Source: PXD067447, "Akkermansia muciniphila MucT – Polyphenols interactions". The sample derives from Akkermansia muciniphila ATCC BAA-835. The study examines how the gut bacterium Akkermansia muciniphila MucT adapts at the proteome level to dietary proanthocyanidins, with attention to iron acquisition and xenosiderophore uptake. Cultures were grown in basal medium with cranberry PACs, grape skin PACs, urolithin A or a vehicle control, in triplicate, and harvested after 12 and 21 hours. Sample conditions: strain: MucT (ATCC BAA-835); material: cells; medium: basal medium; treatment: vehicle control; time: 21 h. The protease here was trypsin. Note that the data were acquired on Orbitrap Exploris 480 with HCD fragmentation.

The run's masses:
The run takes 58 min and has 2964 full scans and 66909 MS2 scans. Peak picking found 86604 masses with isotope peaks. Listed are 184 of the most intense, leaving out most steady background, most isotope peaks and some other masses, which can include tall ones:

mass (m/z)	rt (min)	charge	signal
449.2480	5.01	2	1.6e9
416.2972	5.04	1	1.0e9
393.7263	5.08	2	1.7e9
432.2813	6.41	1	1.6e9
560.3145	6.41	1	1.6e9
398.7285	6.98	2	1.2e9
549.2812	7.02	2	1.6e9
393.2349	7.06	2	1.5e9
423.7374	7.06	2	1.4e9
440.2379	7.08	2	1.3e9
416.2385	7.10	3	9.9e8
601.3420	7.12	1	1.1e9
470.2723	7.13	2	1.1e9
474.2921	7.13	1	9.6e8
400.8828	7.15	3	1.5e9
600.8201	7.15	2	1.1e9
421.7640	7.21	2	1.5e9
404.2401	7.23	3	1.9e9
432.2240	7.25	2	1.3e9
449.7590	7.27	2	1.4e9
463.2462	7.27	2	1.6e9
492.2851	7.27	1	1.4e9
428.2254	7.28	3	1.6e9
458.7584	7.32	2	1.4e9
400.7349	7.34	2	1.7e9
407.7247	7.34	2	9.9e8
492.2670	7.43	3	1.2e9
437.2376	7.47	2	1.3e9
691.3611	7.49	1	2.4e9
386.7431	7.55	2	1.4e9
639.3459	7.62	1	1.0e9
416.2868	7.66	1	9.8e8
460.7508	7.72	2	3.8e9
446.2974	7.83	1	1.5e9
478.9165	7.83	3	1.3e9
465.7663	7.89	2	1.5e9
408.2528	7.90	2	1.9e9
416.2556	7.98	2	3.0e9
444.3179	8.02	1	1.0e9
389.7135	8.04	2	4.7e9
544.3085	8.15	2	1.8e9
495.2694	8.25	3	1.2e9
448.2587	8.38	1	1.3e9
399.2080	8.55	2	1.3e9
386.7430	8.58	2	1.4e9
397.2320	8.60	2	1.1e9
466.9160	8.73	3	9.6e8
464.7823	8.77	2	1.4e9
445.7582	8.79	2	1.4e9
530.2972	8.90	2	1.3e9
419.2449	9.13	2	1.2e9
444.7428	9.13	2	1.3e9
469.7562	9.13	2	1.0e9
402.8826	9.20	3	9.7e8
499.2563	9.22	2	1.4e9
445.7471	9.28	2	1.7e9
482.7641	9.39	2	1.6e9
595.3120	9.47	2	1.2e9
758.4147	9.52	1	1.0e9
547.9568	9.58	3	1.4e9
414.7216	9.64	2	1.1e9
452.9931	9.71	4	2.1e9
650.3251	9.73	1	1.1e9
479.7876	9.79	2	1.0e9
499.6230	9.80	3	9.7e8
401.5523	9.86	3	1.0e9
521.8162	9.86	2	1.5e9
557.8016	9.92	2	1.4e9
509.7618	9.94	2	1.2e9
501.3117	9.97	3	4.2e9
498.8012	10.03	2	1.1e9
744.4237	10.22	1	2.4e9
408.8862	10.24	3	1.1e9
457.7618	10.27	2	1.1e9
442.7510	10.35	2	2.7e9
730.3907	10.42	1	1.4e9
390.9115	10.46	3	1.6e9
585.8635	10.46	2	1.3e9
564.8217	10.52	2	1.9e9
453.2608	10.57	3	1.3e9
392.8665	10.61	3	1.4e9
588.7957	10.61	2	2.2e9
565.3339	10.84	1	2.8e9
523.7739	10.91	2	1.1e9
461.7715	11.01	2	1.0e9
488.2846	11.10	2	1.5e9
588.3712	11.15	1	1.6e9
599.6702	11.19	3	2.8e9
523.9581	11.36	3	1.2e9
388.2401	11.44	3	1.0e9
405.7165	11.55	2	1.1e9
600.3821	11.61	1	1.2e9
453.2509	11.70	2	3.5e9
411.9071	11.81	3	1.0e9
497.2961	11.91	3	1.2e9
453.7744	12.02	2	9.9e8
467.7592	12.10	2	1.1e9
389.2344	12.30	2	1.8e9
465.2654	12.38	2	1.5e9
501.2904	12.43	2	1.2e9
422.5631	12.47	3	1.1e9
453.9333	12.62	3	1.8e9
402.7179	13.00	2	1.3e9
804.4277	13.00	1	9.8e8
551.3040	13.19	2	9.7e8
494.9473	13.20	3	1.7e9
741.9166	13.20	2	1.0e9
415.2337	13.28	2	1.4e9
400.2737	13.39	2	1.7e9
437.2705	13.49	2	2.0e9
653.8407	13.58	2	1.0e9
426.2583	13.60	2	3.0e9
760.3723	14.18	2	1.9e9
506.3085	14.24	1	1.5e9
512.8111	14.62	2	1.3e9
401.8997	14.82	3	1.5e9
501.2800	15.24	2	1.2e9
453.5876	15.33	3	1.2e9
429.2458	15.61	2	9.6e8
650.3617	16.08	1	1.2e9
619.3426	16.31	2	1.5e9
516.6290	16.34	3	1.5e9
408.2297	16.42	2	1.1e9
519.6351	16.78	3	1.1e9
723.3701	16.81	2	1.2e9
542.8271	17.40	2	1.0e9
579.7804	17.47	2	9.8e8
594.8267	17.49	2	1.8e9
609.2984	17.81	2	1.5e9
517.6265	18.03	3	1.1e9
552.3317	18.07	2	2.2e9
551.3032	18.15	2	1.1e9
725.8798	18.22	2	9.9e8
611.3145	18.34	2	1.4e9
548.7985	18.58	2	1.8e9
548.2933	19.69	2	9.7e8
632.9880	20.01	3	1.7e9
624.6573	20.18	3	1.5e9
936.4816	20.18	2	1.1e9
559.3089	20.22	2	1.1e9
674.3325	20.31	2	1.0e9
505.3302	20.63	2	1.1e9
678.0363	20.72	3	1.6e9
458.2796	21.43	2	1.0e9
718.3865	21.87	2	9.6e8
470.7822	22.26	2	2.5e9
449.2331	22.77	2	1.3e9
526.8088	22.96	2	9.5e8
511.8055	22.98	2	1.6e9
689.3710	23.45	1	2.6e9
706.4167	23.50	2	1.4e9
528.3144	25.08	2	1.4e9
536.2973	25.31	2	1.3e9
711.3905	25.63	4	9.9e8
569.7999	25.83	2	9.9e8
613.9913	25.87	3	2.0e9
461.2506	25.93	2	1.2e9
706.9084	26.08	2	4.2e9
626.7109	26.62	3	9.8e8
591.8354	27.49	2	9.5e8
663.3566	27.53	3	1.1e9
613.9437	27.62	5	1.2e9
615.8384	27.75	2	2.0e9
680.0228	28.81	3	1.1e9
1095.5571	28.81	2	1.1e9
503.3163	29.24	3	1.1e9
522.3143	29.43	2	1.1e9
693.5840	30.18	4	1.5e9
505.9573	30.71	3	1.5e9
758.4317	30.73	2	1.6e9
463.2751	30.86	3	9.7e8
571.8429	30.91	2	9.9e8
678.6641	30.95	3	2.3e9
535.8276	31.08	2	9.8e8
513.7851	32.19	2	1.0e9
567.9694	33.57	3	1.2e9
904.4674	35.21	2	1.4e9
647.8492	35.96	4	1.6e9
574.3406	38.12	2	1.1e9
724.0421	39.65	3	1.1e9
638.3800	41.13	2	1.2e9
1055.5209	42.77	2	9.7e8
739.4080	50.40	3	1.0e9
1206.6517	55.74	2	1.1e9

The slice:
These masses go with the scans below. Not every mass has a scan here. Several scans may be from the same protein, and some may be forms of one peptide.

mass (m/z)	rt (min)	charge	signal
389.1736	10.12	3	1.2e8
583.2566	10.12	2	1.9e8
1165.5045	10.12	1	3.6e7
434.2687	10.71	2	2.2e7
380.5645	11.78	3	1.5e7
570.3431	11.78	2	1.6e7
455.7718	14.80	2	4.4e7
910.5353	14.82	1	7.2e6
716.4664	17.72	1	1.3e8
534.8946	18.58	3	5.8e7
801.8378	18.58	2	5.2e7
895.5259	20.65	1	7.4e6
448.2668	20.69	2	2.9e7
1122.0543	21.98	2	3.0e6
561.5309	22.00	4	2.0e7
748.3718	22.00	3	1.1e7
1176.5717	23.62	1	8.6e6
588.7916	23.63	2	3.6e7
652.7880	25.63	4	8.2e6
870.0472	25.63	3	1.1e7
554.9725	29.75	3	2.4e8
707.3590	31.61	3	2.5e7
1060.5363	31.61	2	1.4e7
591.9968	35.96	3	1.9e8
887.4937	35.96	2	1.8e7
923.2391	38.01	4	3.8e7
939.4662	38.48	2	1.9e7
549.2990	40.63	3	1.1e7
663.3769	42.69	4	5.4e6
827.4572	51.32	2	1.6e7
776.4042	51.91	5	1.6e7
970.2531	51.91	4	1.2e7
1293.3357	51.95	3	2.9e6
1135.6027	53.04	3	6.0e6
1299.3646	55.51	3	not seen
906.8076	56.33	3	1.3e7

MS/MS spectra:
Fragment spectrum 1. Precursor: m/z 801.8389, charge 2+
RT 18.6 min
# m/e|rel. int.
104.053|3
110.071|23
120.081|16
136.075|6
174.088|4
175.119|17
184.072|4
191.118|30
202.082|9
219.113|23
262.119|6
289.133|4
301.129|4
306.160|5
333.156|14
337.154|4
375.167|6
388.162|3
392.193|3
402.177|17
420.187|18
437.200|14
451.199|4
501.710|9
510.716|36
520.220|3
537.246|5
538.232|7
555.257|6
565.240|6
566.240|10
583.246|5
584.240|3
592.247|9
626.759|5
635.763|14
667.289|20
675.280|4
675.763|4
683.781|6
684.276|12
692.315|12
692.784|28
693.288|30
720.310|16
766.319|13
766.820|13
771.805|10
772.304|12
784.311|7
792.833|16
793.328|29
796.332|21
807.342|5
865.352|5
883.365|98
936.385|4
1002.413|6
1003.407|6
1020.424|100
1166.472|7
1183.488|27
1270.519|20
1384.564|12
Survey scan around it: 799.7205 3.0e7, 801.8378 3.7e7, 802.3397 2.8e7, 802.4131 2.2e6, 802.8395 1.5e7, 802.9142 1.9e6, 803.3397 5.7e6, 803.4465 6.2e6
Peptide matches:
#1 AFNSYHSETEMMR	99%
From: Glycine dehydrogenase (decarboxylating) (gcvP, B2UNH4)
Peak annotations: [(175.119, "y1"), (306.160, "y2"), (437.200, "y3"), (566.240, "y4"), (667.289, "y5"), (796.332, "y6"), (883.365, "y7"), (1020.424, "y8"), (510.716, "y8 2+"), (1183.488, "y9"), (592.247, "y9 2+"), (1270.519, "y10"), (635.763, "y10 2+"), (1384.564, "y11"), (692.784, "y11 2+"), (766.319, "y12 2+"), (219.113, "b2"), (333.156, "b3"), (420.187, "b4"), (583.246, "b5"), (720.310, "b6"), (807.342, "b7"), (936.385, "b8"), (1166.472, "b10"), (289.133, "y2-NH3"), (865.352, "y7-H2O"), (1002.413, "y8-H2O"), (501.710, "y8-H2O 2+"), (626.759, "y10-H2O 2+"), (683.781, "y11-H2O 2+"), (684.276, "y11-NH3 2+"), (402.177, "b4-H2O"), (565.240, "b5-H2O"), (191.118, "a2"), (392.193, "a4"), (555.257, "a5"), (692.315, "a6"), (792.833, "prec-H2O 2+"), (793.328, "prec-NH3 2+"), (174.088, "internal NS-CO"), (184.072, "internal NS-H2O"), (202.082, "internal NS"), (262.119, "internal FN"), (301.129, "internal YH"), (388.162, "internal SYH"), (104.053, "imm. M"), (110.071, "imm. H"), (120.081, "imm. F"), (136.075, "imm. Y"), (693.288, "y11 2+ M+1"), (766.820, "y12 2+ M+1")]

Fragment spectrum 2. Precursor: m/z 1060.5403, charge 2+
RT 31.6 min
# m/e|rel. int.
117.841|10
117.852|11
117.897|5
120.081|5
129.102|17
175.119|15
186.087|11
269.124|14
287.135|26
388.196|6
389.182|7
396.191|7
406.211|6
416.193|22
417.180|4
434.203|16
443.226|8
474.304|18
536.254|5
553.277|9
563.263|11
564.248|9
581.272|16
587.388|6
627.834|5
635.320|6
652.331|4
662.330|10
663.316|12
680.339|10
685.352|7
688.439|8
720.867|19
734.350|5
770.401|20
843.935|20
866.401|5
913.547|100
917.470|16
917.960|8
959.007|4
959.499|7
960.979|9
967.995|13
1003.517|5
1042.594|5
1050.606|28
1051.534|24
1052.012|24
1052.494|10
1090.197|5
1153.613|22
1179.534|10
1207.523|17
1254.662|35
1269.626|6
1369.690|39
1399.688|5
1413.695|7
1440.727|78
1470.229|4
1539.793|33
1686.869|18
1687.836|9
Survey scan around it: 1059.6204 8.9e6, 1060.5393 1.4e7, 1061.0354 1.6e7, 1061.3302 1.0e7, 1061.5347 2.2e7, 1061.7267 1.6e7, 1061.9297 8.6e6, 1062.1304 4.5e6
Peptide matches:
#1 ANTFFVADTCHPQTISVIR	90%
From: Glycine dehydrogenase (decarboxylating) (gcvP, B2UNH4)
Peak annotations: [(175.119, "y1"), (474.304, "y4"), (587.388, "y5"), (688.439, "y6"), (913.547, "y8"), (1050.606, "y9"), (1153.613, "y10"), (1254.662, "y11"), (627.834, "y11 2+"), (1369.690, "y12"), (685.352, "y12 2+"), (1440.727, "y13"), (720.867, "y13 2+"), (1539.793, "y14"), (770.401, "y14 2+"), (1686.869, "y15"), (843.935, "y15 2+"), (917.470, "y16 2+"), (967.995, "y17 2+"), (186.087, "b2"), (287.135, "b3"), (434.203, "b4"), (581.272, "b5"), (680.339, "b6"), (866.401, "b8"), (1207.523, "b11"), (269.124, "b3-H2O"), (416.193, "b4-H2O"), (417.180, "b4-NH3"), (563.263, "b5-H2O"), (564.248, "b5-NH3"), (662.330, "b6-H2O"), (663.316, "b6-NH3"), (734.350, "b7-NH3"), (406.211, "a4"), (553.277, "a5"), (1051.534, "prec-H2O 2+"), (1052.012, "prec-NH3 2+"), (396.191, "internal TFF"), (120.081, "imm. F")]

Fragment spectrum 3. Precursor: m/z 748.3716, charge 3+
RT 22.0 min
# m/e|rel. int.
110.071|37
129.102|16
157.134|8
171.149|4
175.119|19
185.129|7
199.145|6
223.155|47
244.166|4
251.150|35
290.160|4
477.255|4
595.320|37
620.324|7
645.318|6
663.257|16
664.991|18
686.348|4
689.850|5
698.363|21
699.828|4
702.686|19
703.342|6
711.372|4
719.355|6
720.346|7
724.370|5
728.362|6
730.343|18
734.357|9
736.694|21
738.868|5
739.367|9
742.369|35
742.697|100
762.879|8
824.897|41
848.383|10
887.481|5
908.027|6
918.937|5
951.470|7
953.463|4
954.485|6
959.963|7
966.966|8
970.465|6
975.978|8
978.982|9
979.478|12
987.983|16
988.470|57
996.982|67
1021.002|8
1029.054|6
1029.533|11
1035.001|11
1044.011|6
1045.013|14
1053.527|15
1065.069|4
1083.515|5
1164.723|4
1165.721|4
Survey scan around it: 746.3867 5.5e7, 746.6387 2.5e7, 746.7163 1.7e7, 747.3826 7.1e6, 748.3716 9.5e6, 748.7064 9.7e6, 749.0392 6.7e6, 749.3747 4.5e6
Peptide matches:
#1 HIGPQGEERREMLDSLGYR	99%
From: Glycine dehydrogenase (decarboxylating) (gcvP, B2UNH4)
Peak annotations: [(175.119, "y1"), (595.320, "y5"), (954.485, "y8"), (1083.515, "y9"), (698.363, "y11 2+"), (762.879, "y12 2+"), (996.982, "y17 2+"), (664.991, "y17 3+"), (1053.527, "y18 2+"), (702.686, "y18 3+"), (251.150, "b2"), (719.355, "b7"), (848.383, "b8"), (645.318, "b11 2+"), (824.897, "b14 2+"), (953.463, "b17 2+"), (1035.001, "b18 2+"), (689.850, "y11-NH3 2+"), (959.963, "y16-NH3 2+"), (987.983, "y17-H2O 2+"), (988.470, "y17-NH3 2+"), (1045.013, "y18-NH3 2+"), (290.160, "b3-H2O"), (223.155, "a2"), (742.369, "prec-H2O 3+"), (742.697, "prec-NH3 3+"), (110.071, "imm. H")]

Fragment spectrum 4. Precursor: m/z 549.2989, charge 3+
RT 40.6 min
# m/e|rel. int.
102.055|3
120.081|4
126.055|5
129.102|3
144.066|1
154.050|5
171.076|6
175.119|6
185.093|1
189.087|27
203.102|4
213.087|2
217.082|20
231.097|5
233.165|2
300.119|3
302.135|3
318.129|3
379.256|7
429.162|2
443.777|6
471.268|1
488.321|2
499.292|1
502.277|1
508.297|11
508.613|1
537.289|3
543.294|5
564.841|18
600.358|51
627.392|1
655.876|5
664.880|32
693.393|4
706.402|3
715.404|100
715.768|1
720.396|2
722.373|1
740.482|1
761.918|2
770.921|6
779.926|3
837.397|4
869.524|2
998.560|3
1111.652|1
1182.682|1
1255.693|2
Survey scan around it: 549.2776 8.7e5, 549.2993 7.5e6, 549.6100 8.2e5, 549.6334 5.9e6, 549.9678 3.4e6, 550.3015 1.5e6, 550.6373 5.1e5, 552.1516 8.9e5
Peptide matches:
#1 SETEALEELRSILR	99%
From: Glycine dehydrogenase (decarboxylating) (gcvP, B2UNH4)
Peak annotations: [(175.119, "y1"), (488.321, "y4"), (379.256, "y6 2+"), (443.777, "y7 2+"), (508.297, "y8 2+"), (564.841, "y9 2+"), (600.358, "y10 2+"), (664.880, "y11 2+"), (715.404, "y12 2+"), (779.926, "y13 2+"), (217.082, "b2"), (318.129, "b3"), (627.392, "y5-NH3"), (740.482, "y6-NH3"), (869.524, "y7-NH3"), (998.560, "y8-NH3"), (499.292, "y8-H2O 2+"), (1111.652, "y9-NH3"), (1182.682, "y10-NH3"), (655.876, "y11-H2O 2+"), (706.402, "y12-H2O 2+"), (770.921, "y13-H2O 2+"), (300.119, "b3-H2O"), (429.162, "b4-H2O"), (189.087, "a2"), (543.294, "prec-H2O 3+"), (203.102, "internal ET-CO"), (213.087, "internal ET-H2O"), (231.097, "internal ET"), (302.135, "internal TEA"), (102.055, "imm. E")]

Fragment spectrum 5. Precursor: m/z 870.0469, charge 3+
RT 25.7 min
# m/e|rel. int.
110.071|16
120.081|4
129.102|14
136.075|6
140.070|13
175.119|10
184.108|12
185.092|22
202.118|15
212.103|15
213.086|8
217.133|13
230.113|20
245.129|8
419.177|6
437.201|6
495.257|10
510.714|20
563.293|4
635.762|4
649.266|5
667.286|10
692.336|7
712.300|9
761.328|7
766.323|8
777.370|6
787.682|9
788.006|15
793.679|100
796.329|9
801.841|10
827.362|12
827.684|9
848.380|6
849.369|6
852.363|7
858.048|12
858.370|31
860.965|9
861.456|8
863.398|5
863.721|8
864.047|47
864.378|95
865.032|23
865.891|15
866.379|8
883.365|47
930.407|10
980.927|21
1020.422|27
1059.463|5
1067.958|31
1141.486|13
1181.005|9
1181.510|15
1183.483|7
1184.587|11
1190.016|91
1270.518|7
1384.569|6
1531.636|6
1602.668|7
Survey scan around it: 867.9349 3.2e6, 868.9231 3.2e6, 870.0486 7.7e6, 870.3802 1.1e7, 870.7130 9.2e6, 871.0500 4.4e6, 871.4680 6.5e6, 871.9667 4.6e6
Against scan 1, the neutral mass is about 1005.46 Da heavier. Shared peaks include that scan's y7, y8, y8 2+, y9, y10, y10 2+, y11 and y12 2+.
Peptide matches:
#1 QTPFC(+71.04)TEKAFNSYHSETEMMR	90%
From: Glycine dehydrogenase (decarboxylating) (gcvP, B2UNH4)
Peak annotations: [(175.119, "y1"), (437.201, "y3"), (667.286, "y5"), (796.329, "y6"), (883.365, "y7"), (1020.422, "y8"), (510.714, "y8 2+"), (1183.483, "y9"), (1270.518, "y10"), (635.762, "y10 2+"), (1384.569, "y11"), (1531.636, "y12"), (766.323, "y12 2+"), (1602.668, "y13"), (801.841, "y13 2+"), (865.891, "y14 2+"), (930.407, "y15 2+"), (980.927, "y16 2+"), (1067.958, "y17 2+"), (1141.486, "y18 2+"), (761.328, "y18 3+"), (1190.016, "y19 2+"), (793.679, "y19 3+"), (827.362, "y20 3+"), (230.113, "b2"), (863.398, "b14 2+"), (1181.005, "y19-H2O 2+"), (1181.510, "y19-NH3 2+"), (212.103, "b2-H2O"), (213.086, "b2-NH3"), (202.118, "a2"), (864.047, "prec-H2O 3+"), (864.378, "prec-NH3 3+"), (217.133, "internal PF-CO"), (245.129, "internal PF"), (419.177, "internal PFC(+71.04)"), (649.266, "internal PFC(+71.04)TE"), (110.071, "imm. H"), (120.081, "imm. F"), (136.075, "imm. Y")]

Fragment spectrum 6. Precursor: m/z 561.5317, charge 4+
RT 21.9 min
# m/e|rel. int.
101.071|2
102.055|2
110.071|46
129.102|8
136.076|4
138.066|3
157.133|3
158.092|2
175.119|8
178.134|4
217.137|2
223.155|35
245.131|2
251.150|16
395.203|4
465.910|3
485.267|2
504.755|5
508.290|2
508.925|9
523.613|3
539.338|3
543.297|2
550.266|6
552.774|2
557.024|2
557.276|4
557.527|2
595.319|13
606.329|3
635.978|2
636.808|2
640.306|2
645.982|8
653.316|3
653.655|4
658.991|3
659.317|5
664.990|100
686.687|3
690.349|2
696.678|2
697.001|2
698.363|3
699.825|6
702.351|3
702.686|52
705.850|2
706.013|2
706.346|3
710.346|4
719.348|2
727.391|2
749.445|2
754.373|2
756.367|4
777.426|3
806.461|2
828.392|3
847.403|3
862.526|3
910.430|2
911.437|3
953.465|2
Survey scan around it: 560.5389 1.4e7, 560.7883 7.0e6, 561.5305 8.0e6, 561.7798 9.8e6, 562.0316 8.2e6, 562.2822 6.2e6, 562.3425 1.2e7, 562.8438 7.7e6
The same neutral mass as scan 3, in a different charge state and at about the same time. Recurring here: scan 3's b2, b7, b17 2+, y1, y5, y11 2+, y17 3+ and y18 3+.
Peptide matches:
#1 HIGPQGEERREMLDSLGYR	99%
From: Glycine dehydrogenase (decarboxylating) (gcvP, B2UNH4)
Peak annotations: [(175.119, "y1"), (395.203, "y3"), (508.290, "y4"), (595.319, "y5"), (710.346, "y6"), (698.363, "y11 2+"), (465.910, "y11 3+"), (508.925, "y12 3+"), (645.982, "y16 3+"), (664.990, "y17 3+"), (702.686, "y18 3+"), (251.150, "b2"), (719.348, "b7"), (550.266, "b14 3+"), (953.465, "b17 2+"), (635.978, "b17 3+"), (158.092, "y1-NH3"), (754.373, "y12-NH3 2+"), (847.403, "y14-NH3 2+"), (911.437, "y15-NH3 2+"), (636.808, "b11-NH3 2+"), (223.155, "a2"), (557.024, "prec-H2O 4+"), (557.276, "prec-NH3 4+"), (217.137, "internal ML-CO"), (245.131, "internal ML"), (101.071, "imm. Q"), (102.055, "imm. E"), (110.071, "imm. H"), (136.076, "imm. Y"), (557.527, "prec-NH3 4+ M+1")]

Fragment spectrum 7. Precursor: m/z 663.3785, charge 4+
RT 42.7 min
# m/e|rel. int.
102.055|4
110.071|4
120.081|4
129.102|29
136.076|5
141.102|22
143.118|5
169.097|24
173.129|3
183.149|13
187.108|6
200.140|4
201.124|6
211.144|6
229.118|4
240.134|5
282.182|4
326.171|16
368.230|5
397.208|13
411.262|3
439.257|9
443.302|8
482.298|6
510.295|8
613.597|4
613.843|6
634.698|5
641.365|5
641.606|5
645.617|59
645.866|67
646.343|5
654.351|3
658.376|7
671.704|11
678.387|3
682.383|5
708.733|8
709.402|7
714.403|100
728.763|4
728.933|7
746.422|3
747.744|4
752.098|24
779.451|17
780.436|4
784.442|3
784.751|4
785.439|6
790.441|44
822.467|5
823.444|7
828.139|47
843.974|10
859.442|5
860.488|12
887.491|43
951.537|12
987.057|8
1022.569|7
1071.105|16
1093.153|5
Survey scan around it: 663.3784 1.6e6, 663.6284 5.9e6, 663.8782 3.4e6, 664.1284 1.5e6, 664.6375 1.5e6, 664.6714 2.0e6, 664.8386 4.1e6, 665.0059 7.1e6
Peptide matches:
#1 APLDLPAAKSETEALEELRSILRK	99%
From: Glycine dehydrogenase (decarboxylating) (gcvP, B2UNH4)
Peak annotations: [(443.302, "y7 2+"), (728.933, "y12 2+"), (779.451, "y13 2+"), (843.974, "y14 2+"), (887.491, "y15 2+"), (951.537, "y16 2+"), (634.698, "y16 3+"), (987.057, "y17 2+"), (658.376, "y17 3+"), (1022.569, "y18 2+"), (1071.105, "y19 2+"), (714.403, "y19 3+"), (752.098, "y20 3+"), (790.441, "y21 3+"), (828.139, "y22 3+"), (860.488, "y23 3+"), (645.617, "y23 4+"), (169.097, "b2"), (282.182, "b3"), (397.208, "b4"), (510.295, "b5"), (678.387, "b7"), (439.257, "b9 2+"), (129.102, "y1-H2O"), (200.140, "y3-NH3 2+"), (141.102, "a2"), (482.298, "a5"), (173.129, "internal SI-CO"), (183.149, "internal PL-CO"), (201.124, "internal SI"), (211.144, "internal PL"), (229.118, "internal LD"), (240.134, "internal PAA"), (326.171, "internal PLD"), (368.230, "internal PAAK"), (102.055, "imm. E"), (645.866, "y23 4+ M+1")]

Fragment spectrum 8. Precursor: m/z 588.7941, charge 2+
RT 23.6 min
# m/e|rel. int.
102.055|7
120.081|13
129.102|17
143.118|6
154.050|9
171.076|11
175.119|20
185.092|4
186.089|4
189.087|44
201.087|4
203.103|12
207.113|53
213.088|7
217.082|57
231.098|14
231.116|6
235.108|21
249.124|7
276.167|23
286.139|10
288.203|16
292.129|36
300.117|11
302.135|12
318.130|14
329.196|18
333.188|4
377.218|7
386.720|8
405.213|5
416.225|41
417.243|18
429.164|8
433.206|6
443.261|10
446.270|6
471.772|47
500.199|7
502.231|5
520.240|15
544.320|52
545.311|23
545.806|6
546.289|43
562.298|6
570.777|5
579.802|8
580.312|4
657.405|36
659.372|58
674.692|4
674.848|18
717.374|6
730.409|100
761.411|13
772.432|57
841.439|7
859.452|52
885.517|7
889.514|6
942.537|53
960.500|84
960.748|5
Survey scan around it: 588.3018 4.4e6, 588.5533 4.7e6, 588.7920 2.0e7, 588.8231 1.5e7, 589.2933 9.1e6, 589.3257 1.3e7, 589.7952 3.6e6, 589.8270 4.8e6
Compared with scan 4, the neutral mass is about 469.30 Da lighter. Recurring here: scan 4's b2, b3 and y1.
Peptide matches:
#1 SETEALEELR	99%
From: Glycine dehydrogenase (decarboxylating) (gcvP, B2UNH4)
Peak annotations: [(175.119, "y1"), (288.203, "y2"), (417.243, "y3"), (546.289, "y4"), (659.372, "y5"), (730.409, "y6"), (859.452, "y7"), (960.500, "y8"), (217.082, "b2"), (318.130, "b3"), (841.439, "y7-H2O"), (300.117, "b3-H2O"), (429.164, "b4-H2O"), (500.199, "b5-H2O"), (189.087, "a2"), (201.087, "internal EA"), (203.103, "internal ET-CO"), (213.088, "internal ET-H2O"), (231.098, "internal ET"), (302.135, "internal TEA"), (102.055, "imm. E")]
Looks chimeric with: SFGLDIKSPGR, charge 2, m/z 588.82; its peaks: b2 235.108, b3 292.129, b4 405.213, y4 416.225, b5 520.240, y5 544.320, y6 657.405, y7 772.432, y8 885.517, y9 942.537

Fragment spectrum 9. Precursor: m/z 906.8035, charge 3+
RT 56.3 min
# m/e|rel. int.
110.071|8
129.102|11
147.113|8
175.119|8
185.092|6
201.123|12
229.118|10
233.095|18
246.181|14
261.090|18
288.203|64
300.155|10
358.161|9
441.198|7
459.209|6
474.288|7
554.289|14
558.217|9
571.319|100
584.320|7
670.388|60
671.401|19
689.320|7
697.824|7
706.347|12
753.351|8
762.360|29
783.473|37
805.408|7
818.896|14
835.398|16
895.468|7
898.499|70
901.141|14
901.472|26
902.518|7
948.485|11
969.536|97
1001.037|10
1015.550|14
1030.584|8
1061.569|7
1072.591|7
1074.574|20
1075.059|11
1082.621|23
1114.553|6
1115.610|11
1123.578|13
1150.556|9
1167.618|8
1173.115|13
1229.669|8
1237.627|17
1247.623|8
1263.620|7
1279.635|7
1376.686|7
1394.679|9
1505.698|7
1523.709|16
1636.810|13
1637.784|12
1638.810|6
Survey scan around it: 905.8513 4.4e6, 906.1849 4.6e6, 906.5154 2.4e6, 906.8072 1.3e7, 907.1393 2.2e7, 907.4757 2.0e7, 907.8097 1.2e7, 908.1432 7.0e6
Peptide matches:
#1 EMLDSLGYRTLDELIADIVPADIR	99%
From: Glycine dehydrogenase (decarboxylating) (gcvP, B2UNH4)
Peak annotations: [(175.119, "y1"), (288.203, "y2"), (571.319, "y5"), (670.388, "y6"), (783.473, "y7"), (898.499, "y8"), (969.536, "y9"), (1082.621, "y10"), (1015.550, "y18 2+"), (1115.610, "y20 2+"), (1173.115, "y21 2+"), (1229.669, "y22 2+"), (261.090, "b2"), (689.320, "b6"), (1279.635, "b11"), (1394.679, "b12"), (1523.709, "b13"), (762.360, "b13 2+"), (1636.810, "b14"), (818.896, "b14 2+"), (554.289, "y5-NH3"), (558.217, "b5-H2O"), (1505.698, "b13-H2O"), (753.351, "b13-H2O 2+"), (1114.553, "b20-NH3 2+"), (233.095, "a2"), (901.141, "prec-NH3 3+"), (201.123, "internal SL"), (229.118, "internal LD"), (300.155, "internal IAD"), (358.161, "internal LDE"), (459.209, "internal TLDE"), (901.472, "prec-NH3 3+ M+1")]

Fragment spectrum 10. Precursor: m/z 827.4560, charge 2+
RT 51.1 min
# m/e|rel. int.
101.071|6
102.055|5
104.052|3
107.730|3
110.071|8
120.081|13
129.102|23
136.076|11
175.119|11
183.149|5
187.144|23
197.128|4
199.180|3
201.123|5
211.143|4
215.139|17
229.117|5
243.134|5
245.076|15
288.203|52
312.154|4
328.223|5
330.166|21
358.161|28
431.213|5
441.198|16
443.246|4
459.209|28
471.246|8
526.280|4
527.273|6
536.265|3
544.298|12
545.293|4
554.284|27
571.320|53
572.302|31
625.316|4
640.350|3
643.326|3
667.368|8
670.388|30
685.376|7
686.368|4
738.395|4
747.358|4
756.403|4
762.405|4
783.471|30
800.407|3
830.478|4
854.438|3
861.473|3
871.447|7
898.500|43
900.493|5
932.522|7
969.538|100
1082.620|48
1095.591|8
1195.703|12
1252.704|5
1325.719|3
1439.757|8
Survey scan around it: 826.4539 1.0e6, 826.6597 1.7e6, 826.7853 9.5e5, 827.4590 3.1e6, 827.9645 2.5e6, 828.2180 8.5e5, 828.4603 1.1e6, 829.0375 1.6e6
Compared with scan 9, this peptide measures about 1064.49 Da lighter. Recurring here: scan 9's y1, y2, y5, y6, y7, y8, y9 and y10. Shifted by that mass: that scan's b11 to 215.139 (b2 here), b13 to 459.209 (b4 here).
Peptide matches:
#1 TLDELIADIVPADIR	99%
From: Glycine dehydrogenase (decarboxylating) (gcvP, B2UNH4)
Peak annotations: [(175.119, "y1"), (288.203, "y2"), (571.320, "y5"), (670.388, "y6"), (783.471, "y7"), (898.500, "y8"), (969.538, "y9"), (1082.620, "y10"), (1195.703, "y11"), (215.139, "b2"), (330.166, "b3"), (459.209, "b4"), (685.376, "b6"), (871.447, "b8"), (197.128, "b2-H2O"), (312.154, "b3-H2O"), (441.198, "b4-H2O"), (554.284, "b5-H2O"), (667.368, "b6-H2O"), (187.144, "a2"), (431.213, "a4"), (201.123, "internal LD-CO"), (229.117, "internal LD"), (243.134, "internal EL"), (245.076, "internal DE"), (358.161, "internal LDE"), (471.246, "internal LDEL"), (102.055, "imm. E")]

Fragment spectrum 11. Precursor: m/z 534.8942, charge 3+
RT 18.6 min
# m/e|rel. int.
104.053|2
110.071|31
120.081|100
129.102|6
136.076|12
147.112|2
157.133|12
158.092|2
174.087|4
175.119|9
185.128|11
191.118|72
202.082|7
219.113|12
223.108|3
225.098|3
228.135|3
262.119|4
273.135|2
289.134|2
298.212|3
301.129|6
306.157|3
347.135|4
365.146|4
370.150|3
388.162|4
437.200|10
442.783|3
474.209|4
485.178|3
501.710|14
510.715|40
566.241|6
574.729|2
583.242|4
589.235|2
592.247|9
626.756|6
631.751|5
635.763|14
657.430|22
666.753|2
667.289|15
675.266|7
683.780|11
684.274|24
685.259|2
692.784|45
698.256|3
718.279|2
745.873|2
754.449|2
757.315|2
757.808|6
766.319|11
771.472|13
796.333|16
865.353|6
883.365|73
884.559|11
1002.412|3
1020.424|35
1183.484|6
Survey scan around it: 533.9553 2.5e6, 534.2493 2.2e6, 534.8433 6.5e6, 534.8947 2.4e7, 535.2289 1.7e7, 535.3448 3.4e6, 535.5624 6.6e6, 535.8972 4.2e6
The same neutral mass as scan 1, in a different charge state and at about the same time. Recurring here: scan 1's y7, y8, y8 2+, y9, y9 2+, y10 2+, y11 2+ and y12 2+.
Peptide matches:
#1 AFNSYHSETEMMR	99%
From: Glycine dehydrogenase (decarboxylating) (gcvP, B2UNH4)
Peak annotations: [(175.119, "y1"), (306.157, "y2"), (437.200, "y3"), (566.241, "y4"), (667.289, "y5"), (796.333, "y6"), (883.365, "y7"), (1020.424, "y8"), (510.715, "y8 2+"), (1183.484, "y9"), (592.247, "y9 2+"), (635.763, "y10 2+"), (692.784, "y11 2+"), (766.319, "y12 2+"), (219.113, "b2"), (158.092, "y1-NH3"), (289.134, "y2-NH3"), (865.353, "y7-H2O"), (1002.412, "y8-H2O"), (501.710, "y8-H2O 2+"), (626.756, "y10-H2O 2+"), (683.780, "y11-H2O 2+"), (684.274, "y11-NH3 2+"), (757.315, "y12-H2O 2+"), (757.808, "y12-NH3 2+"), (191.118, "a2"), (174.087, "internal NS-CO"), (202.082, "internal NS"), (225.098, "internal HS"), (262.119, "internal FN"), (273.135, "internal YH-CO"), (301.129, "internal YH"), (347.135, "internal NSY-H2O"), (365.146, "internal NSY"), (370.150, "internal SYH-H2O"), (388.162, "internal SYH"), (104.053, "imm. M"), (110.071, "imm. H"), (120.081, "imm. F"), (136.076, "imm. Y")]
Looks chimeric with: ALLNPATLKK, charge 2, m/z 534.84; its peaks: y1 147.112, b2 185.128, b3 298.212, y6 657.430, y7 771.472, y8 884.559

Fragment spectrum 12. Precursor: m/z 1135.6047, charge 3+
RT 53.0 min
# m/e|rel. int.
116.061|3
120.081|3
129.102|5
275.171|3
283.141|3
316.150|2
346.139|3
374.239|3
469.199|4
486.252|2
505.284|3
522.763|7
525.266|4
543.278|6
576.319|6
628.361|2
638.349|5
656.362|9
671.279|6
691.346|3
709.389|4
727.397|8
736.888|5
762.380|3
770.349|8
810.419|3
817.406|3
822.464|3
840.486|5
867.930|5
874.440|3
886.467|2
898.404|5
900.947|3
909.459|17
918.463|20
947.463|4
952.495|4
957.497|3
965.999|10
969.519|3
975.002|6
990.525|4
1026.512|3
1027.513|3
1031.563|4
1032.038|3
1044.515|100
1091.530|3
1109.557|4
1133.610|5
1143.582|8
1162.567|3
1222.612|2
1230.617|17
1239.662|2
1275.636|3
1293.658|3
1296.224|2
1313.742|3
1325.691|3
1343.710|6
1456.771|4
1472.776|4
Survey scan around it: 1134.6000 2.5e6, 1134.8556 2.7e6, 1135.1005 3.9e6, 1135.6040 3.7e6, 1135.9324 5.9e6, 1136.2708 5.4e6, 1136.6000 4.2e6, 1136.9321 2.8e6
Peptide matches:
#1 ALTEAGIAIENKNFFDTLLLSVPGQADAMVQK	90%
From: Glycine dehydrogenase (decarboxylating) (gcvP, B2UNH4)
Peak annotations: [(275.171, "y2"), (374.239, "y3"), (505.284, "y4"), (576.319, "y5"), (691.346, "y6"), (762.380, "y7"), (947.463, "y9"), (1044.515, "y10"), (522.763, "y10 2+"), (1143.582, "y11"), (1230.617, "y12"), (1343.710, "y13"), (1456.771, "y14"), (486.252, "b5"), (543.278, "b6"), (656.362, "b7"), (727.397, "b8"), (840.486, "b9"), (969.519, "b10"), (1325.691, "b13"), (1472.776, "b14"), (736.888, "b14 2+"), (810.419, "b15 2+"), (867.930, "b16 2+"), (918.463, "b17 2+"), (975.002, "b18 2+"), (1031.563, "b19 2+"), (129.102, "y1-H2O"), (1026.512, "y10-H2O"), (1032.038, "y19-NH3 2+"), (525.266, "b6-H2O"), (638.349, "b7-H2O"), (709.389, "b8-H2O"), (822.464, "b9-H2O"), (909.459, "b17-H2O 2+"), (965.999, "b18-H2O 2+"), (283.141, "internal PGQ"), (120.081, "imm. F"), (1027.513, "y10-H2O M+1")]

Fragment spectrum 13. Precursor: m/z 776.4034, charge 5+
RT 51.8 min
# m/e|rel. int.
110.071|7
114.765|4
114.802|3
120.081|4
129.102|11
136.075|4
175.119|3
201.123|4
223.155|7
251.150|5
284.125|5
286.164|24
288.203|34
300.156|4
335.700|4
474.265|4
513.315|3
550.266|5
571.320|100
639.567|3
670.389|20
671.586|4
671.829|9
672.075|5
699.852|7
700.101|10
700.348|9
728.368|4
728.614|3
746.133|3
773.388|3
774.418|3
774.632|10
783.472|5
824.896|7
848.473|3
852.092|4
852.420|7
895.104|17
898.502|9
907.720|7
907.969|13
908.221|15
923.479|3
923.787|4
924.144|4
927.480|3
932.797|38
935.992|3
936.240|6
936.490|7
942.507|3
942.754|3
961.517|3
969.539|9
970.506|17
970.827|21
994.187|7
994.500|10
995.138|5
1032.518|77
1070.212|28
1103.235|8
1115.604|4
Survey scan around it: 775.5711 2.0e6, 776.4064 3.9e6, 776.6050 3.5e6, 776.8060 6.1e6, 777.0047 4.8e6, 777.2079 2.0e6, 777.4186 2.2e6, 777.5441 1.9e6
Compared with scan 9, the neutral mass is about 1159.59 Da heavier. The peaks in common include scan 9's y1, y2, y5, y6, y7, y8, y9 and y20 2+.
Peptide matches:
#1 HIGPQGEERREMLDSLGYRTLDELIADIVPADIR	90%
From: Glycine dehydrogenase (decarboxylating) (gcvP, B2UNH4)
Peak annotations: [(175.119, "y1"), (288.203, "y2"), (474.265, "y4"), (571.320, "y5"), (286.164, "y5 2+"), (670.389, "y6"), (335.700, "y6 2+"), (783.472, "y7"), (898.502, "y8"), (969.539, "y9"), (1115.604, "y20 2+"), (251.150, "b2"), (824.896, "b14 2+"), (550.266, "b14 3+"), (852.092, "b22 3+"), (895.104, "b23 3+"), (932.797, "b24 3+"), (1032.518, "b27 3+"), (1070.212, "b28 3+"), (1103.235, "b29 3+"), (223.155, "a2"), (201.123, "internal SL"), (284.125, "internal PAD"), (300.156, "internal IAD"), (110.071, "imm. H"), (136.075, "imm. Y"), (852.420, "b22 3+ M+1")]

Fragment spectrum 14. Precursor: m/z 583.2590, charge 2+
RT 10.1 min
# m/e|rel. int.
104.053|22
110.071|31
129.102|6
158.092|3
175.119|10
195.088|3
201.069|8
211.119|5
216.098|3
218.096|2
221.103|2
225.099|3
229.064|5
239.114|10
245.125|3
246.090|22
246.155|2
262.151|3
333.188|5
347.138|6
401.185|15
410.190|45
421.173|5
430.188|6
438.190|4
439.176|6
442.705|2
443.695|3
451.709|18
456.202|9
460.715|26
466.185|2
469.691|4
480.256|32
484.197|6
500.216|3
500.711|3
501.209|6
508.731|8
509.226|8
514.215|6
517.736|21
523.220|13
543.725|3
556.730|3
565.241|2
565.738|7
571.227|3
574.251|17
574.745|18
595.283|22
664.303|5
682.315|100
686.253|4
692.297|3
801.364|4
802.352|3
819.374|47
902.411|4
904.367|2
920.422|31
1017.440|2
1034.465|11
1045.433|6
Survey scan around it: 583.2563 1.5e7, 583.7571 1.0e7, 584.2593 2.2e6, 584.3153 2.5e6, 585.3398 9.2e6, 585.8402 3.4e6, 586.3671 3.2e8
Peptide matches:
#1 MNTHSDFASR	99%
From: Glycine dehydrogenase (decarboxylating) (gcvP, B2UNH4)
Peak annotations: [(175.119, "y1"), (262.151, "y2"), (333.188, "y3"), (480.256, "y4"), (595.283, "y5"), (682.315, "y6"), (819.374, "y7"), (410.190, "y7 2+"), (920.422, "y8"), (460.715, "y8 2+"), (1034.465, "y9"), (517.736, "y9 2+"), (246.090, "b2"), (347.138, "b3"), (484.197, "b4"), (571.227, "b5"), (686.253, "b6"), (904.367, "b8"), (158.092, "y1-NH3"), (245.125, "y2-NH3"), (664.303, "y6-H2O"), (801.364, "y7-H2O"), (802.352, "y7-NH3"), (401.185, "y7-H2O 2+"), (902.411, "y8-H2O"), (451.709, "y8-H2O 2+"), (1017.440, "y9-NH3"), (508.731, "y9-H2O 2+"), (509.226, "y9-NH3 2+"), (229.064, "b2-NH3"), (466.185, "b4-H2O"), (218.096, "a2"), (456.202, "a4"), (574.251, "prec-H2O 2+"), (574.745, "prec-NH3 2+"), (211.119, "internal TH-CO"), (216.098, "internal NT"), (221.103, "internal TH-H2O"), (225.099, "internal HS"), (239.114, "internal TH"), (421.173, "internal SDFA"), (104.053, "imm. M"), (110.071, "imm. H")]

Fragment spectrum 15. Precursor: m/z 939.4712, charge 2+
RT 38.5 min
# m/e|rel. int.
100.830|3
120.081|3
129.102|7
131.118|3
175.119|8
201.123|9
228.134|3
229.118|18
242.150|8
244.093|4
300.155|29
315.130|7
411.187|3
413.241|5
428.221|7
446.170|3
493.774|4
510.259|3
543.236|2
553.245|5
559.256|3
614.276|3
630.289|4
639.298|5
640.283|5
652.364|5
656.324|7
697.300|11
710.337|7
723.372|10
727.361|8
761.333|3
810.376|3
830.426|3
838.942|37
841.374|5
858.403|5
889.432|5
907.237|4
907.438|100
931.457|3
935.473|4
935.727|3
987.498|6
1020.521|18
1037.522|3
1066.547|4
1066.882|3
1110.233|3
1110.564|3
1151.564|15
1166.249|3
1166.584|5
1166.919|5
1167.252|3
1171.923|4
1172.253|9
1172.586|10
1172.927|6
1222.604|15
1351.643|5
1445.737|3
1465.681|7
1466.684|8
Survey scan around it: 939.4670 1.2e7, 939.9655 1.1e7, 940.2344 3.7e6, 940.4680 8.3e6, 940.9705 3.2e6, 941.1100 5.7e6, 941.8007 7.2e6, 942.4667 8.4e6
Peptide matches:
#1 DLALNEAMIPLGSC(+71.04)TMK	35%
From: Glycine dehydrogenase (decarboxylating) (gcvP, B2UNH4), if the peptide is right
Peak annotations: [(553.245, "y4"), (640.283, "y5"), (697.300, "y6"), (810.376, "y7"), (907.438, "y8"), (1020.521, "y9"), (1151.564, "y10"), (1222.604, "y11"), (1351.643, "y12"), (1465.681, "y13"), (229.118, "b2"), (300.155, "b3"), (413.241, "b4"), (656.324, "b6"), (727.361, "b7"), (858.403, "b8"), (129.102, "y1-H2O"), (889.432, "y8-H2O"), (510.259, "b5-NH3"), (639.298, "b6-NH3"), (710.337, "b7-NH3"), (841.374, "b8-NH3"), (201.123, "a2"), (228.134, "internal LN"), (244.093, "internal NE"), (315.130, "internal NEA"), (446.170, "internal NEAM"), (630.289, "internal PLGSC(+71.04)T"), (1466.684, "y13 M+1")]

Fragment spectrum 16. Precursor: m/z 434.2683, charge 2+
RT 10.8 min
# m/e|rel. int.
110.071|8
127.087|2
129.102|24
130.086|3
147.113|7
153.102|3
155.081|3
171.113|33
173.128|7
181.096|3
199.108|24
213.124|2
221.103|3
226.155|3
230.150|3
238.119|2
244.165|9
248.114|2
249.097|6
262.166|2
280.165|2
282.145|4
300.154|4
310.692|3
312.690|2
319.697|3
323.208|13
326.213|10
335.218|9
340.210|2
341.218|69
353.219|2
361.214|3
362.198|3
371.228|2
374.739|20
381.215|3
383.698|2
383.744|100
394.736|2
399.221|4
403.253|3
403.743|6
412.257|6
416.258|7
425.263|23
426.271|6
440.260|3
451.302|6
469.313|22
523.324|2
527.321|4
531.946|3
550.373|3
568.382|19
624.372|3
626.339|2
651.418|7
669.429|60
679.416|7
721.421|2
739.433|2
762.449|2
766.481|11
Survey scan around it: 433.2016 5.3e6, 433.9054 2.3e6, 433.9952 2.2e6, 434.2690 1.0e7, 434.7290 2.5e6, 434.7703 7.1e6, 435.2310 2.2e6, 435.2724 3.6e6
Peptide matches: unidentified

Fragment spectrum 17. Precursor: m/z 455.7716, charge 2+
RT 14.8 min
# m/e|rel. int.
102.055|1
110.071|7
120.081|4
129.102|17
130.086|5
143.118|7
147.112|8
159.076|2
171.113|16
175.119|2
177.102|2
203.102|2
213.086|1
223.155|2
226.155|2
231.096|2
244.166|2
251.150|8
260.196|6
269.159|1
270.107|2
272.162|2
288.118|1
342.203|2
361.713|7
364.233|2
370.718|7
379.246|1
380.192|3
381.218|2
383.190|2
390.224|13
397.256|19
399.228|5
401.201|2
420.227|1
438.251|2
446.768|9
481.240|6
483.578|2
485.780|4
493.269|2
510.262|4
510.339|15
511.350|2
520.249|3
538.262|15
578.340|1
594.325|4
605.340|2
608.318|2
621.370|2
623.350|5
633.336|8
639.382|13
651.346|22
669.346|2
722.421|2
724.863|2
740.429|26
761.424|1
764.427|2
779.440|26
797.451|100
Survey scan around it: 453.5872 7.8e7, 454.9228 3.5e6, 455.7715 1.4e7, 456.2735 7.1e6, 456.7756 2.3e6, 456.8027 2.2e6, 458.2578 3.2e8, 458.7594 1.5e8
Peptide matches:
#1 IGTEIHLK	99%
From: Glycine dehydrogenase (decarboxylating) (gcvP, B2UNH4)
Peak annotations: [(147.112, "y1"), (260.196, "y2"), (397.256, "y3"), (510.339, "y4"), (639.382, "y5"), (740.429, "y6"), (370.718, "y6 2+"), (797.451, "y7"), (399.228, "y7 2+"), (171.113, "b2"), (272.162, "b3"), (401.201, "b4"), (651.346, "b6"), (764.427, "b7"), (129.102, "y1-H2O"), (130.086, "y1-NH3"), (379.246, "y3-H2O"), (621.370, "y5-H2O"), (722.421, "y6-H2O"), (361.713, "y6-H2O 2+"), (779.440, "y7-H2O"), (390.224, "y7-H2O 2+"), (383.190, "b4-H2O"), (633.336, "b6-H2O"), (143.118, "a2"), (244.166, "a3"), (623.350, "a6"), (446.768, "prec-H2O 2+"), (159.076, "internal GT"), (203.102, "internal TE-CO"), (213.086, "internal TE-H2O"), (223.155, "internal IH-CO"), (231.096, "internal TE"), (251.150, "internal IH"), (270.107, "internal GTE-H2O"), (288.118, "internal GTE"), (364.233, "internal IHL"), (380.192, "internal EIH"), (481.240, "internal TEIH"), (102.055, "imm. E"), (110.071, "imm. H")]

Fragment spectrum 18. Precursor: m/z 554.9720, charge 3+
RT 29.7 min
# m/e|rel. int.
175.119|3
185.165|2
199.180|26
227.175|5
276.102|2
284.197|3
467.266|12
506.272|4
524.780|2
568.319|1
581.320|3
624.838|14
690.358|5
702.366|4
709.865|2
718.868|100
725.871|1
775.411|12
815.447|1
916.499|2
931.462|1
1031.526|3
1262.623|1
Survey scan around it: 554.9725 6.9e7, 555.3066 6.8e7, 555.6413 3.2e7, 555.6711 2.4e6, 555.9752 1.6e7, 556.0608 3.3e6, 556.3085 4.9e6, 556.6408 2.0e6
Peptide matches:
#1 LIGMSIDTLGRPAYR	99%
From: Glycine dehydrogenase (decarboxylating) (gcvP, B2UNH4)
Peak annotations: [(175.119, "y1"), (506.272, "y4"), (467.266, "y8 2+"), (524.780, "y9 2+"), (581.320, "y10 2+"), (624.838, "y11 2+"), (690.358, "y12 2+"), (718.868, "y13 2+"), (775.411, "y14 2+"), (227.175, "b2"), (284.197, "b3"), (702.366, "y6-NH3"), (815.447, "y7-NH3"), (916.499, "y8-NH3"), (1031.526, "y9-NH3"), (709.865, "y13-H2O 2+"), (199.180, "a2"), (276.102, "internal GMS")]

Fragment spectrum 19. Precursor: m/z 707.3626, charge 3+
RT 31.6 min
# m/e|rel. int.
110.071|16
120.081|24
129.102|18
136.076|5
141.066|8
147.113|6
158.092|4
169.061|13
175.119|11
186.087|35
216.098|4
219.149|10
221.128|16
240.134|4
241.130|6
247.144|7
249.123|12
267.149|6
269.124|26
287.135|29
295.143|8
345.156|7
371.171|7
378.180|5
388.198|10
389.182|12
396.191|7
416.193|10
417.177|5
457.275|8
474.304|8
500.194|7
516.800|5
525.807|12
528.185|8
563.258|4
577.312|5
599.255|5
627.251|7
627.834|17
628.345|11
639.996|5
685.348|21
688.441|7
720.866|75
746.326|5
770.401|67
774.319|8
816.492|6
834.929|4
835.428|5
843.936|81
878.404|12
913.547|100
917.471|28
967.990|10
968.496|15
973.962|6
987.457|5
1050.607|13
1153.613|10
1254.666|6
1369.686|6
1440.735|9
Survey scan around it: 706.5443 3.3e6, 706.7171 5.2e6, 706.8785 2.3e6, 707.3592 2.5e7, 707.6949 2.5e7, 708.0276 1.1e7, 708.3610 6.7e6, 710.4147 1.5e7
Same neutral mass as scan 2, at another charge and at about the same time. Recurring here: scan 2's y12, y12 2+, y13, y13 2+, y14 2+, y15 2+, y16 2+ and y17 2+.
Peptide matches:
#1 ANTFFVADTCHPQTISVIR	90%
From: Glycine dehydrogenase (decarboxylating) (gcvP, B2UNH4)
Peak annotations: [(175.119, "y1"), (474.304, "y4"), (688.441, "y6"), (816.492, "y7"), (913.547, "y8"), (457.275, "y8 2+"), (1050.607, "y9"), (525.807, "y9 2+"), (1153.613, "y10"), (577.312, "y10 2+"), (1254.666, "y11"), (627.834, "y11 2+"), (1369.686, "y12"), (685.348, "y12 2+"), (1440.735, "y13"), (720.866, "y13 2+"), (770.401, "y14 2+"), (843.936, "y15 2+"), (917.471, "y16 2+"), (967.990, "y17 2+"), (186.087, "b2"), (287.135, "b3"), (516.800, "y9-H2O 2+"), (834.929, "y15-H2O 2+"), (835.428, "y15-NH3 2+"), (169.061, "b2-NH3"), (269.124, "b3-H2O"), (416.193, "b4-H2O"), (417.177, "b4-NH3"), (563.258, "b5-H2O"), (158.092, "a2"), (216.098, "internal NT"), (219.149, "internal FV-CO"), (221.128, "internal TF-CO"), (247.144, "internal FV"), (249.123, "internal TF"), (267.149, "internal FF-CO"), (295.143, "internal FF"), (378.180, "internal TFF-H2O"), (396.191, "internal TFF"), (110.071, "imm. H"), (120.081, "imm. F"), (968.496, "y17 2+ M+1")]

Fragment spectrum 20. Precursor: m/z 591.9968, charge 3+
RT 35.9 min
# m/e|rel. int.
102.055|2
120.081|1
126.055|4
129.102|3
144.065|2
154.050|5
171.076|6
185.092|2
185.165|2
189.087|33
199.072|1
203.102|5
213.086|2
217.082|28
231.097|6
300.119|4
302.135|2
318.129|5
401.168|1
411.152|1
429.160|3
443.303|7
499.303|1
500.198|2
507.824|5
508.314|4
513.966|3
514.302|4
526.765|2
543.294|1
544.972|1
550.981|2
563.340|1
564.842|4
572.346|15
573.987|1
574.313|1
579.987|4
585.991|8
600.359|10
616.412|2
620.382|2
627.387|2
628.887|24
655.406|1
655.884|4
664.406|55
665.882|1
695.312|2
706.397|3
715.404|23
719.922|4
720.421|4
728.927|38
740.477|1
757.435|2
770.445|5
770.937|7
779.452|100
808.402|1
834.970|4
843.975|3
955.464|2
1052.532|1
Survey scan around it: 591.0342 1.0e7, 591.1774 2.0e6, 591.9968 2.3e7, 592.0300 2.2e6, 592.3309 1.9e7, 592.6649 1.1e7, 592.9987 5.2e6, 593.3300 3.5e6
Against scan 4, this peptide measures about 128.09 Da heavier. Recurring here: scan 4's b2 and b3. Shifted by that mass, divided by the ion's charge: scan 4's y4 to 616.412 (y5 here), y6 2+ to 443.303 (y7 2+ here), y7 2+ to 507.824 (y8 2+ here), y8 2+ to 572.346 (y9 2+ here), y9 2+ to 628.887 (y10 2+ here).
Peptide matches:
#1 SETEALEELRSILRK	99%
From: Glycine dehydrogenase (decarboxylating) (gcvP, B2UNH4)
Peak annotations: [(616.412, "y5"), (443.303, "y7 2+"), (507.824, "y8 2+"), (572.346, "y9 2+"), (628.887, "y10 2+"), (664.406, "y11 2+"), (728.927, "y12 2+"), (779.452, "y13 2+"), (843.975, "y14 2+"), (217.082, "b2"), (318.129, "b3"), (129.102, "y1-H2O"), (563.340, "y9-H2O 2+"), (655.406, "y11-H2O 2+"), (719.922, "y12-H2O 2+"), (720.421, "y12-NH3 2+"), (770.445, "y13-H2O 2+"), (770.937, "y13-NH3 2+"), (834.970, "y14-H2O 2+"), (199.072, "b2-H2O"), (300.119, "b3-H2O"), (429.160, "b4-H2O"), (500.198, "b5-H2O"), (189.087, "a2"), (585.991, "prec-H2O 3+"), (203.102, "internal ET-CO"), (213.086, "internal ET-H2O"), (231.097, "internal ET"), (302.135, "internal TEA"), (102.055, "imm. E")]

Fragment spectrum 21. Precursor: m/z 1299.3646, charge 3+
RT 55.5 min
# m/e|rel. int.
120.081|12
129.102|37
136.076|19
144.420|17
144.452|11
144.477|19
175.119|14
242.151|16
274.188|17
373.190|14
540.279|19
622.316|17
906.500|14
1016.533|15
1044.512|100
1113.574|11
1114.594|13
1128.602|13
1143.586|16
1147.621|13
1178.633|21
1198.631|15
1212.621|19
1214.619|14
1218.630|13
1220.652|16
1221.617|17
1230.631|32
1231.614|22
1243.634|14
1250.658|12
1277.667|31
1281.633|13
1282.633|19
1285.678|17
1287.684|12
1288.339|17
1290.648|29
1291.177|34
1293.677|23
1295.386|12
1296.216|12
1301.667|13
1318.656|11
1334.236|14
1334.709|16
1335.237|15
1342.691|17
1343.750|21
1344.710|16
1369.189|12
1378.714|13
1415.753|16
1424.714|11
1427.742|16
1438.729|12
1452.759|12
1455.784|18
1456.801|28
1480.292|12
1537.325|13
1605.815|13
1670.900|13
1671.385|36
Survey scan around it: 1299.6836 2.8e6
Relative to scan 12, the neutral mass is about 491.28 Da heavier. Shared peaks include scan 12's y10, y11, y12 and y14. Shifted by that mass, divided by the ion's charge: scan 12's b7 to 1147.621 (b11 here), b16 2+ to 1113.574 (b20 2+ here), b18 2+ to 1220.652 (b22 2+ here).
Peptide matches:
#1 SLYKALTEAGIAIENKNFFDTLLLSVPGQADAMVQK	60%
From: Glycine dehydrogenase (decarboxylating) (gcvP, B2UNH4), if the peptide is right
Peak annotations: [(1044.512, "y10"), (1143.586, "y11"), (1230.631, "y12"), (1456.801, "y14"), (1670.900, "y16"), (1218.630, "y22 2+"), (906.500, "b8"), (1147.621, "b11"), (1113.574, "b20 2+"), (1220.652, "b22 2+"), (129.102, "y1-H2O"), (1212.621, "y12-H2O"), (1016.533, "b10-H2O"), (1293.677, "prec-NH3 3+"), (242.151, "internal AGI"), (120.081, "imm. F"), (136.076, "imm. Y")]

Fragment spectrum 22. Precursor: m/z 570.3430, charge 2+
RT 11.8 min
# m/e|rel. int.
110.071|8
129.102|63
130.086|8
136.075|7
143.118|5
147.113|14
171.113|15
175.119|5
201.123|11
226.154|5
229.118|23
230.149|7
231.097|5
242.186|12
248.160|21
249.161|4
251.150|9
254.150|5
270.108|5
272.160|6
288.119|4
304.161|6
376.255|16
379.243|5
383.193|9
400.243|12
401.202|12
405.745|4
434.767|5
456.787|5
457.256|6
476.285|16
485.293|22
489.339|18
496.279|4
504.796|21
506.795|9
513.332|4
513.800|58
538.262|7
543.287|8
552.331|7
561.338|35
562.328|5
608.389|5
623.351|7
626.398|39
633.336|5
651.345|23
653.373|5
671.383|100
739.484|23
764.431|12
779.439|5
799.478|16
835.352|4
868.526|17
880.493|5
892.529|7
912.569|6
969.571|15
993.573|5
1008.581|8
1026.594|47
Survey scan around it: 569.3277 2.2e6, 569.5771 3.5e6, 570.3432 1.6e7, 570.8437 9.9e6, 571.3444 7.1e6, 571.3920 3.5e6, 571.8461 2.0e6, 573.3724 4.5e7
Relative to scan 17, this peptide measures about 229.14 Da heavier. Shared peaks include that scan's b2, b3, b4, b6, b7 and y1. Shifted by that mass: that scan's y2 to 489.339 (y4 here), y3 to 626.398 (y5 here), y4 to 739.484 (y6 here), y5 to 868.526 (y7 here), y6 to 969.571 (y8 here).
Peptide matches:
#1 IGTEIHLKTK	99%
From: Glycine dehydrogenase (decarboxylating) (gcvP, B2UNH4)
Peak annotations: [(147.113, "y1"), (248.160, "y2"), (376.255, "y3"), (489.339, "y4"), (626.398, "y5"), (739.484, "y6"), (868.526, "y7"), (434.767, "y7 2+"), (969.571, "y8"), (485.293, "y8 2+"), (1026.594, "y9"), (513.800, "y9 2+"), (171.113, "b2"), (272.160, "b3"), (401.202, "b4"), (651.345, "b6"), (764.431, "b7"), (892.529, "b8"), (993.573, "b9"), (129.102, "y1-H2O"), (130.086, "y1-NH3"), (230.149, "y2-H2O"), (608.389, "y5-H2O"), (476.285, "y8-H2O 2+"), (1008.581, "y9-H2O"), (504.796, "y9-H2O 2+"), (254.150, "b3-H2O"), (383.193, "b4-H2O"), (496.279, "b5-H2O"), (633.336, "b6-H2O"), (143.118, "a2"), (623.351, "a6"), (561.338, "prec-H2O 2+"), (231.097, "internal TE"), (242.186, "internal LK"), (251.150, "internal IH"), (270.108, "internal GTE-H2O"), (288.119, "internal GTE"), (379.243, "internal HLK"), (110.071, "imm. H")]

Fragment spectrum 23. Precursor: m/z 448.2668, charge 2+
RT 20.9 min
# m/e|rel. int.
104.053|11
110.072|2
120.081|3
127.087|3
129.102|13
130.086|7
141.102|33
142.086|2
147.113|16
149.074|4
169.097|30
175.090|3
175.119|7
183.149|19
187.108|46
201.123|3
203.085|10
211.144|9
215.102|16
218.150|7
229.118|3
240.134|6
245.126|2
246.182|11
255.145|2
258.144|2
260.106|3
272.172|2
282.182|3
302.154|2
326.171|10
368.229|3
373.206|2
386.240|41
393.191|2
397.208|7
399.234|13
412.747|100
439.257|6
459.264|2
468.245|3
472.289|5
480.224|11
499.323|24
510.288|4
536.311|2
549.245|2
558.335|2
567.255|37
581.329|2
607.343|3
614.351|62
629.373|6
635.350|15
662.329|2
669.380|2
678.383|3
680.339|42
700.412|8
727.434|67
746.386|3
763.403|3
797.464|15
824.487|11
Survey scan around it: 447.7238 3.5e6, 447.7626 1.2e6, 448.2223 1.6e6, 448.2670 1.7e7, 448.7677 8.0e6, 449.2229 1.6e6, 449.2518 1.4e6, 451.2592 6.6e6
Against scan 7, this peptide measures about 1754.97 Da lighter. The peaks in common include scan 7's b2, b3, b4, b5 and b7.
Peptide matches:
#1 APLDLPAAK	99%
From: Glycine dehydrogenase (decarboxylating) (gcvP, B2UNH4)
Peak annotations: [(147.113, "y1"), (218.150, "y2"), (386.240, "y4"), (499.323, "y5"), (614.351, "y6"), (727.434, "y7"), (824.487, "y8"), (412.747, "y8 2+"), (169.097, "b2"), (282.182, "b3"), (397.208, "b4"), (510.288, "b5"), (607.343, "b6"), (678.383, "b7"), (129.102, "y1-H2O"), (130.086, "y1-NH3"), (201.123, "y2-NH3"), (368.229, "y4-H2O"), (141.102, "a2"), (439.257, "prec-H2O 2+"), (183.149, "internal PL-CO"), (211.144, "internal PL"), (229.118, "internal LD"), (240.134, "internal PAA"), (326.171, "internal PLD"), (536.311, "internal PLDLP")]

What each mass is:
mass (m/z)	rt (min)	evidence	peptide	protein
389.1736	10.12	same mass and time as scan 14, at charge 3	MNTHSDFASR	gcvP
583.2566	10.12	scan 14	MNTHSDFASR	gcvP
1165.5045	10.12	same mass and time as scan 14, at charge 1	MNTHSDFASR	gcvP
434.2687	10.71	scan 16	unassigned	-
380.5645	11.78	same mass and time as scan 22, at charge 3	IGTEIHLKTK	gcvP
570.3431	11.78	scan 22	IGTEIHLKTK	gcvP
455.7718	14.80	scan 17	IGTEIHLK	gcvP
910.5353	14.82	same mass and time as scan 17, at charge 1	IGTEIHLK	gcvP
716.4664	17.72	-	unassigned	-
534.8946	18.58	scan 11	AFNSYHSETEMMR	gcvP
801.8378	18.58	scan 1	AFNSYHSETEMMR	gcvP
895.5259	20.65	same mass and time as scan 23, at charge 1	APLDLPAAK	gcvP
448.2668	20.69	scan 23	APLDLPAAK	gcvP
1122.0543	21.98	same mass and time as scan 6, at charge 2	HIGPQGEERREMLDSLGYR	gcvP
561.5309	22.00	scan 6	HIGPQGEERREMLDSLGYR	gcvP
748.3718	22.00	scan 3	HIGPQGEERREMLDSLGYR	gcvP
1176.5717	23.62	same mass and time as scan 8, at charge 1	SETEALEELR	gcvP
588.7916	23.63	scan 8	SETEALEELR	gcvP
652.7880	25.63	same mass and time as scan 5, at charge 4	QTPFC(+71.04)TEKAFNSYHSETEMMR	gcvP
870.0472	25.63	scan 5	QTPFC(+71.04)TEKAFNSYHSETEMMR	gcvP
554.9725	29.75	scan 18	LIGMSIDTLGRPAYR	gcvP
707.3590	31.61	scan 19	ANTFFVADTCHPQTISVIR	gcvP
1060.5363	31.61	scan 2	ANTFFVADTCHPQTISVIR	gcvP
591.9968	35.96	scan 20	SETEALEELRSILRK	gcvP
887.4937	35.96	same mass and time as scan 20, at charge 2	SETEALEELRSILRK	gcvP
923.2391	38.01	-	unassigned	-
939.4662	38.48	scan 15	DLALNEAMIPLGSC(+71.04)TMK (only a guess)	gcvP, if the peptide is right
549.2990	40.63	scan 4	SETEALEELRSILR	gcvP
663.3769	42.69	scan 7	APLDLPAAKSETEALEELRSILRK	gcvP
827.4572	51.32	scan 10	TLDELIADIVPADIR	gcvP
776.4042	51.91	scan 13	HIGPQGEERREMLDSLGYRTLDELIADIVPADIR	gcvP
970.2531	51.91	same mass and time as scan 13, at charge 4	HIGPQGEERREMLDSLGYRTLDELIADIVPADIR	gcvP
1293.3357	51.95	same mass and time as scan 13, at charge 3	HIGPQGEERREMLDSLGYRTLDELIADIVPADIR	gcvP
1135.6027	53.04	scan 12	ALTEAGIAIENKNFFDTLLLSVPGQADAMVQK	gcvP
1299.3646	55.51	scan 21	SLYKALTEAGIAIENKNFFDTLLLSVPGQADAMVQK (uncertain)	gcvP, if the peptide is right
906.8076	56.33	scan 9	EMLDSLGYRTLDELIADIVPADIR	gcvP

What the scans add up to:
- Scans 1, 2, 3, 4, 5, 6, 7, 8, 9, 10, 11, 12, 13, 14, 17, 18, 19, 20, 22 and 23: 17 peptides of Glycine dehydrogenase (decarboxylating) (gcvP, B2UNH4). These scans cover residues 1-44, 47-70, 161-179, 295-309, 354-363, 368-399 and 458-478 of its 948 residues. Scans 15 and 21 may belong here too.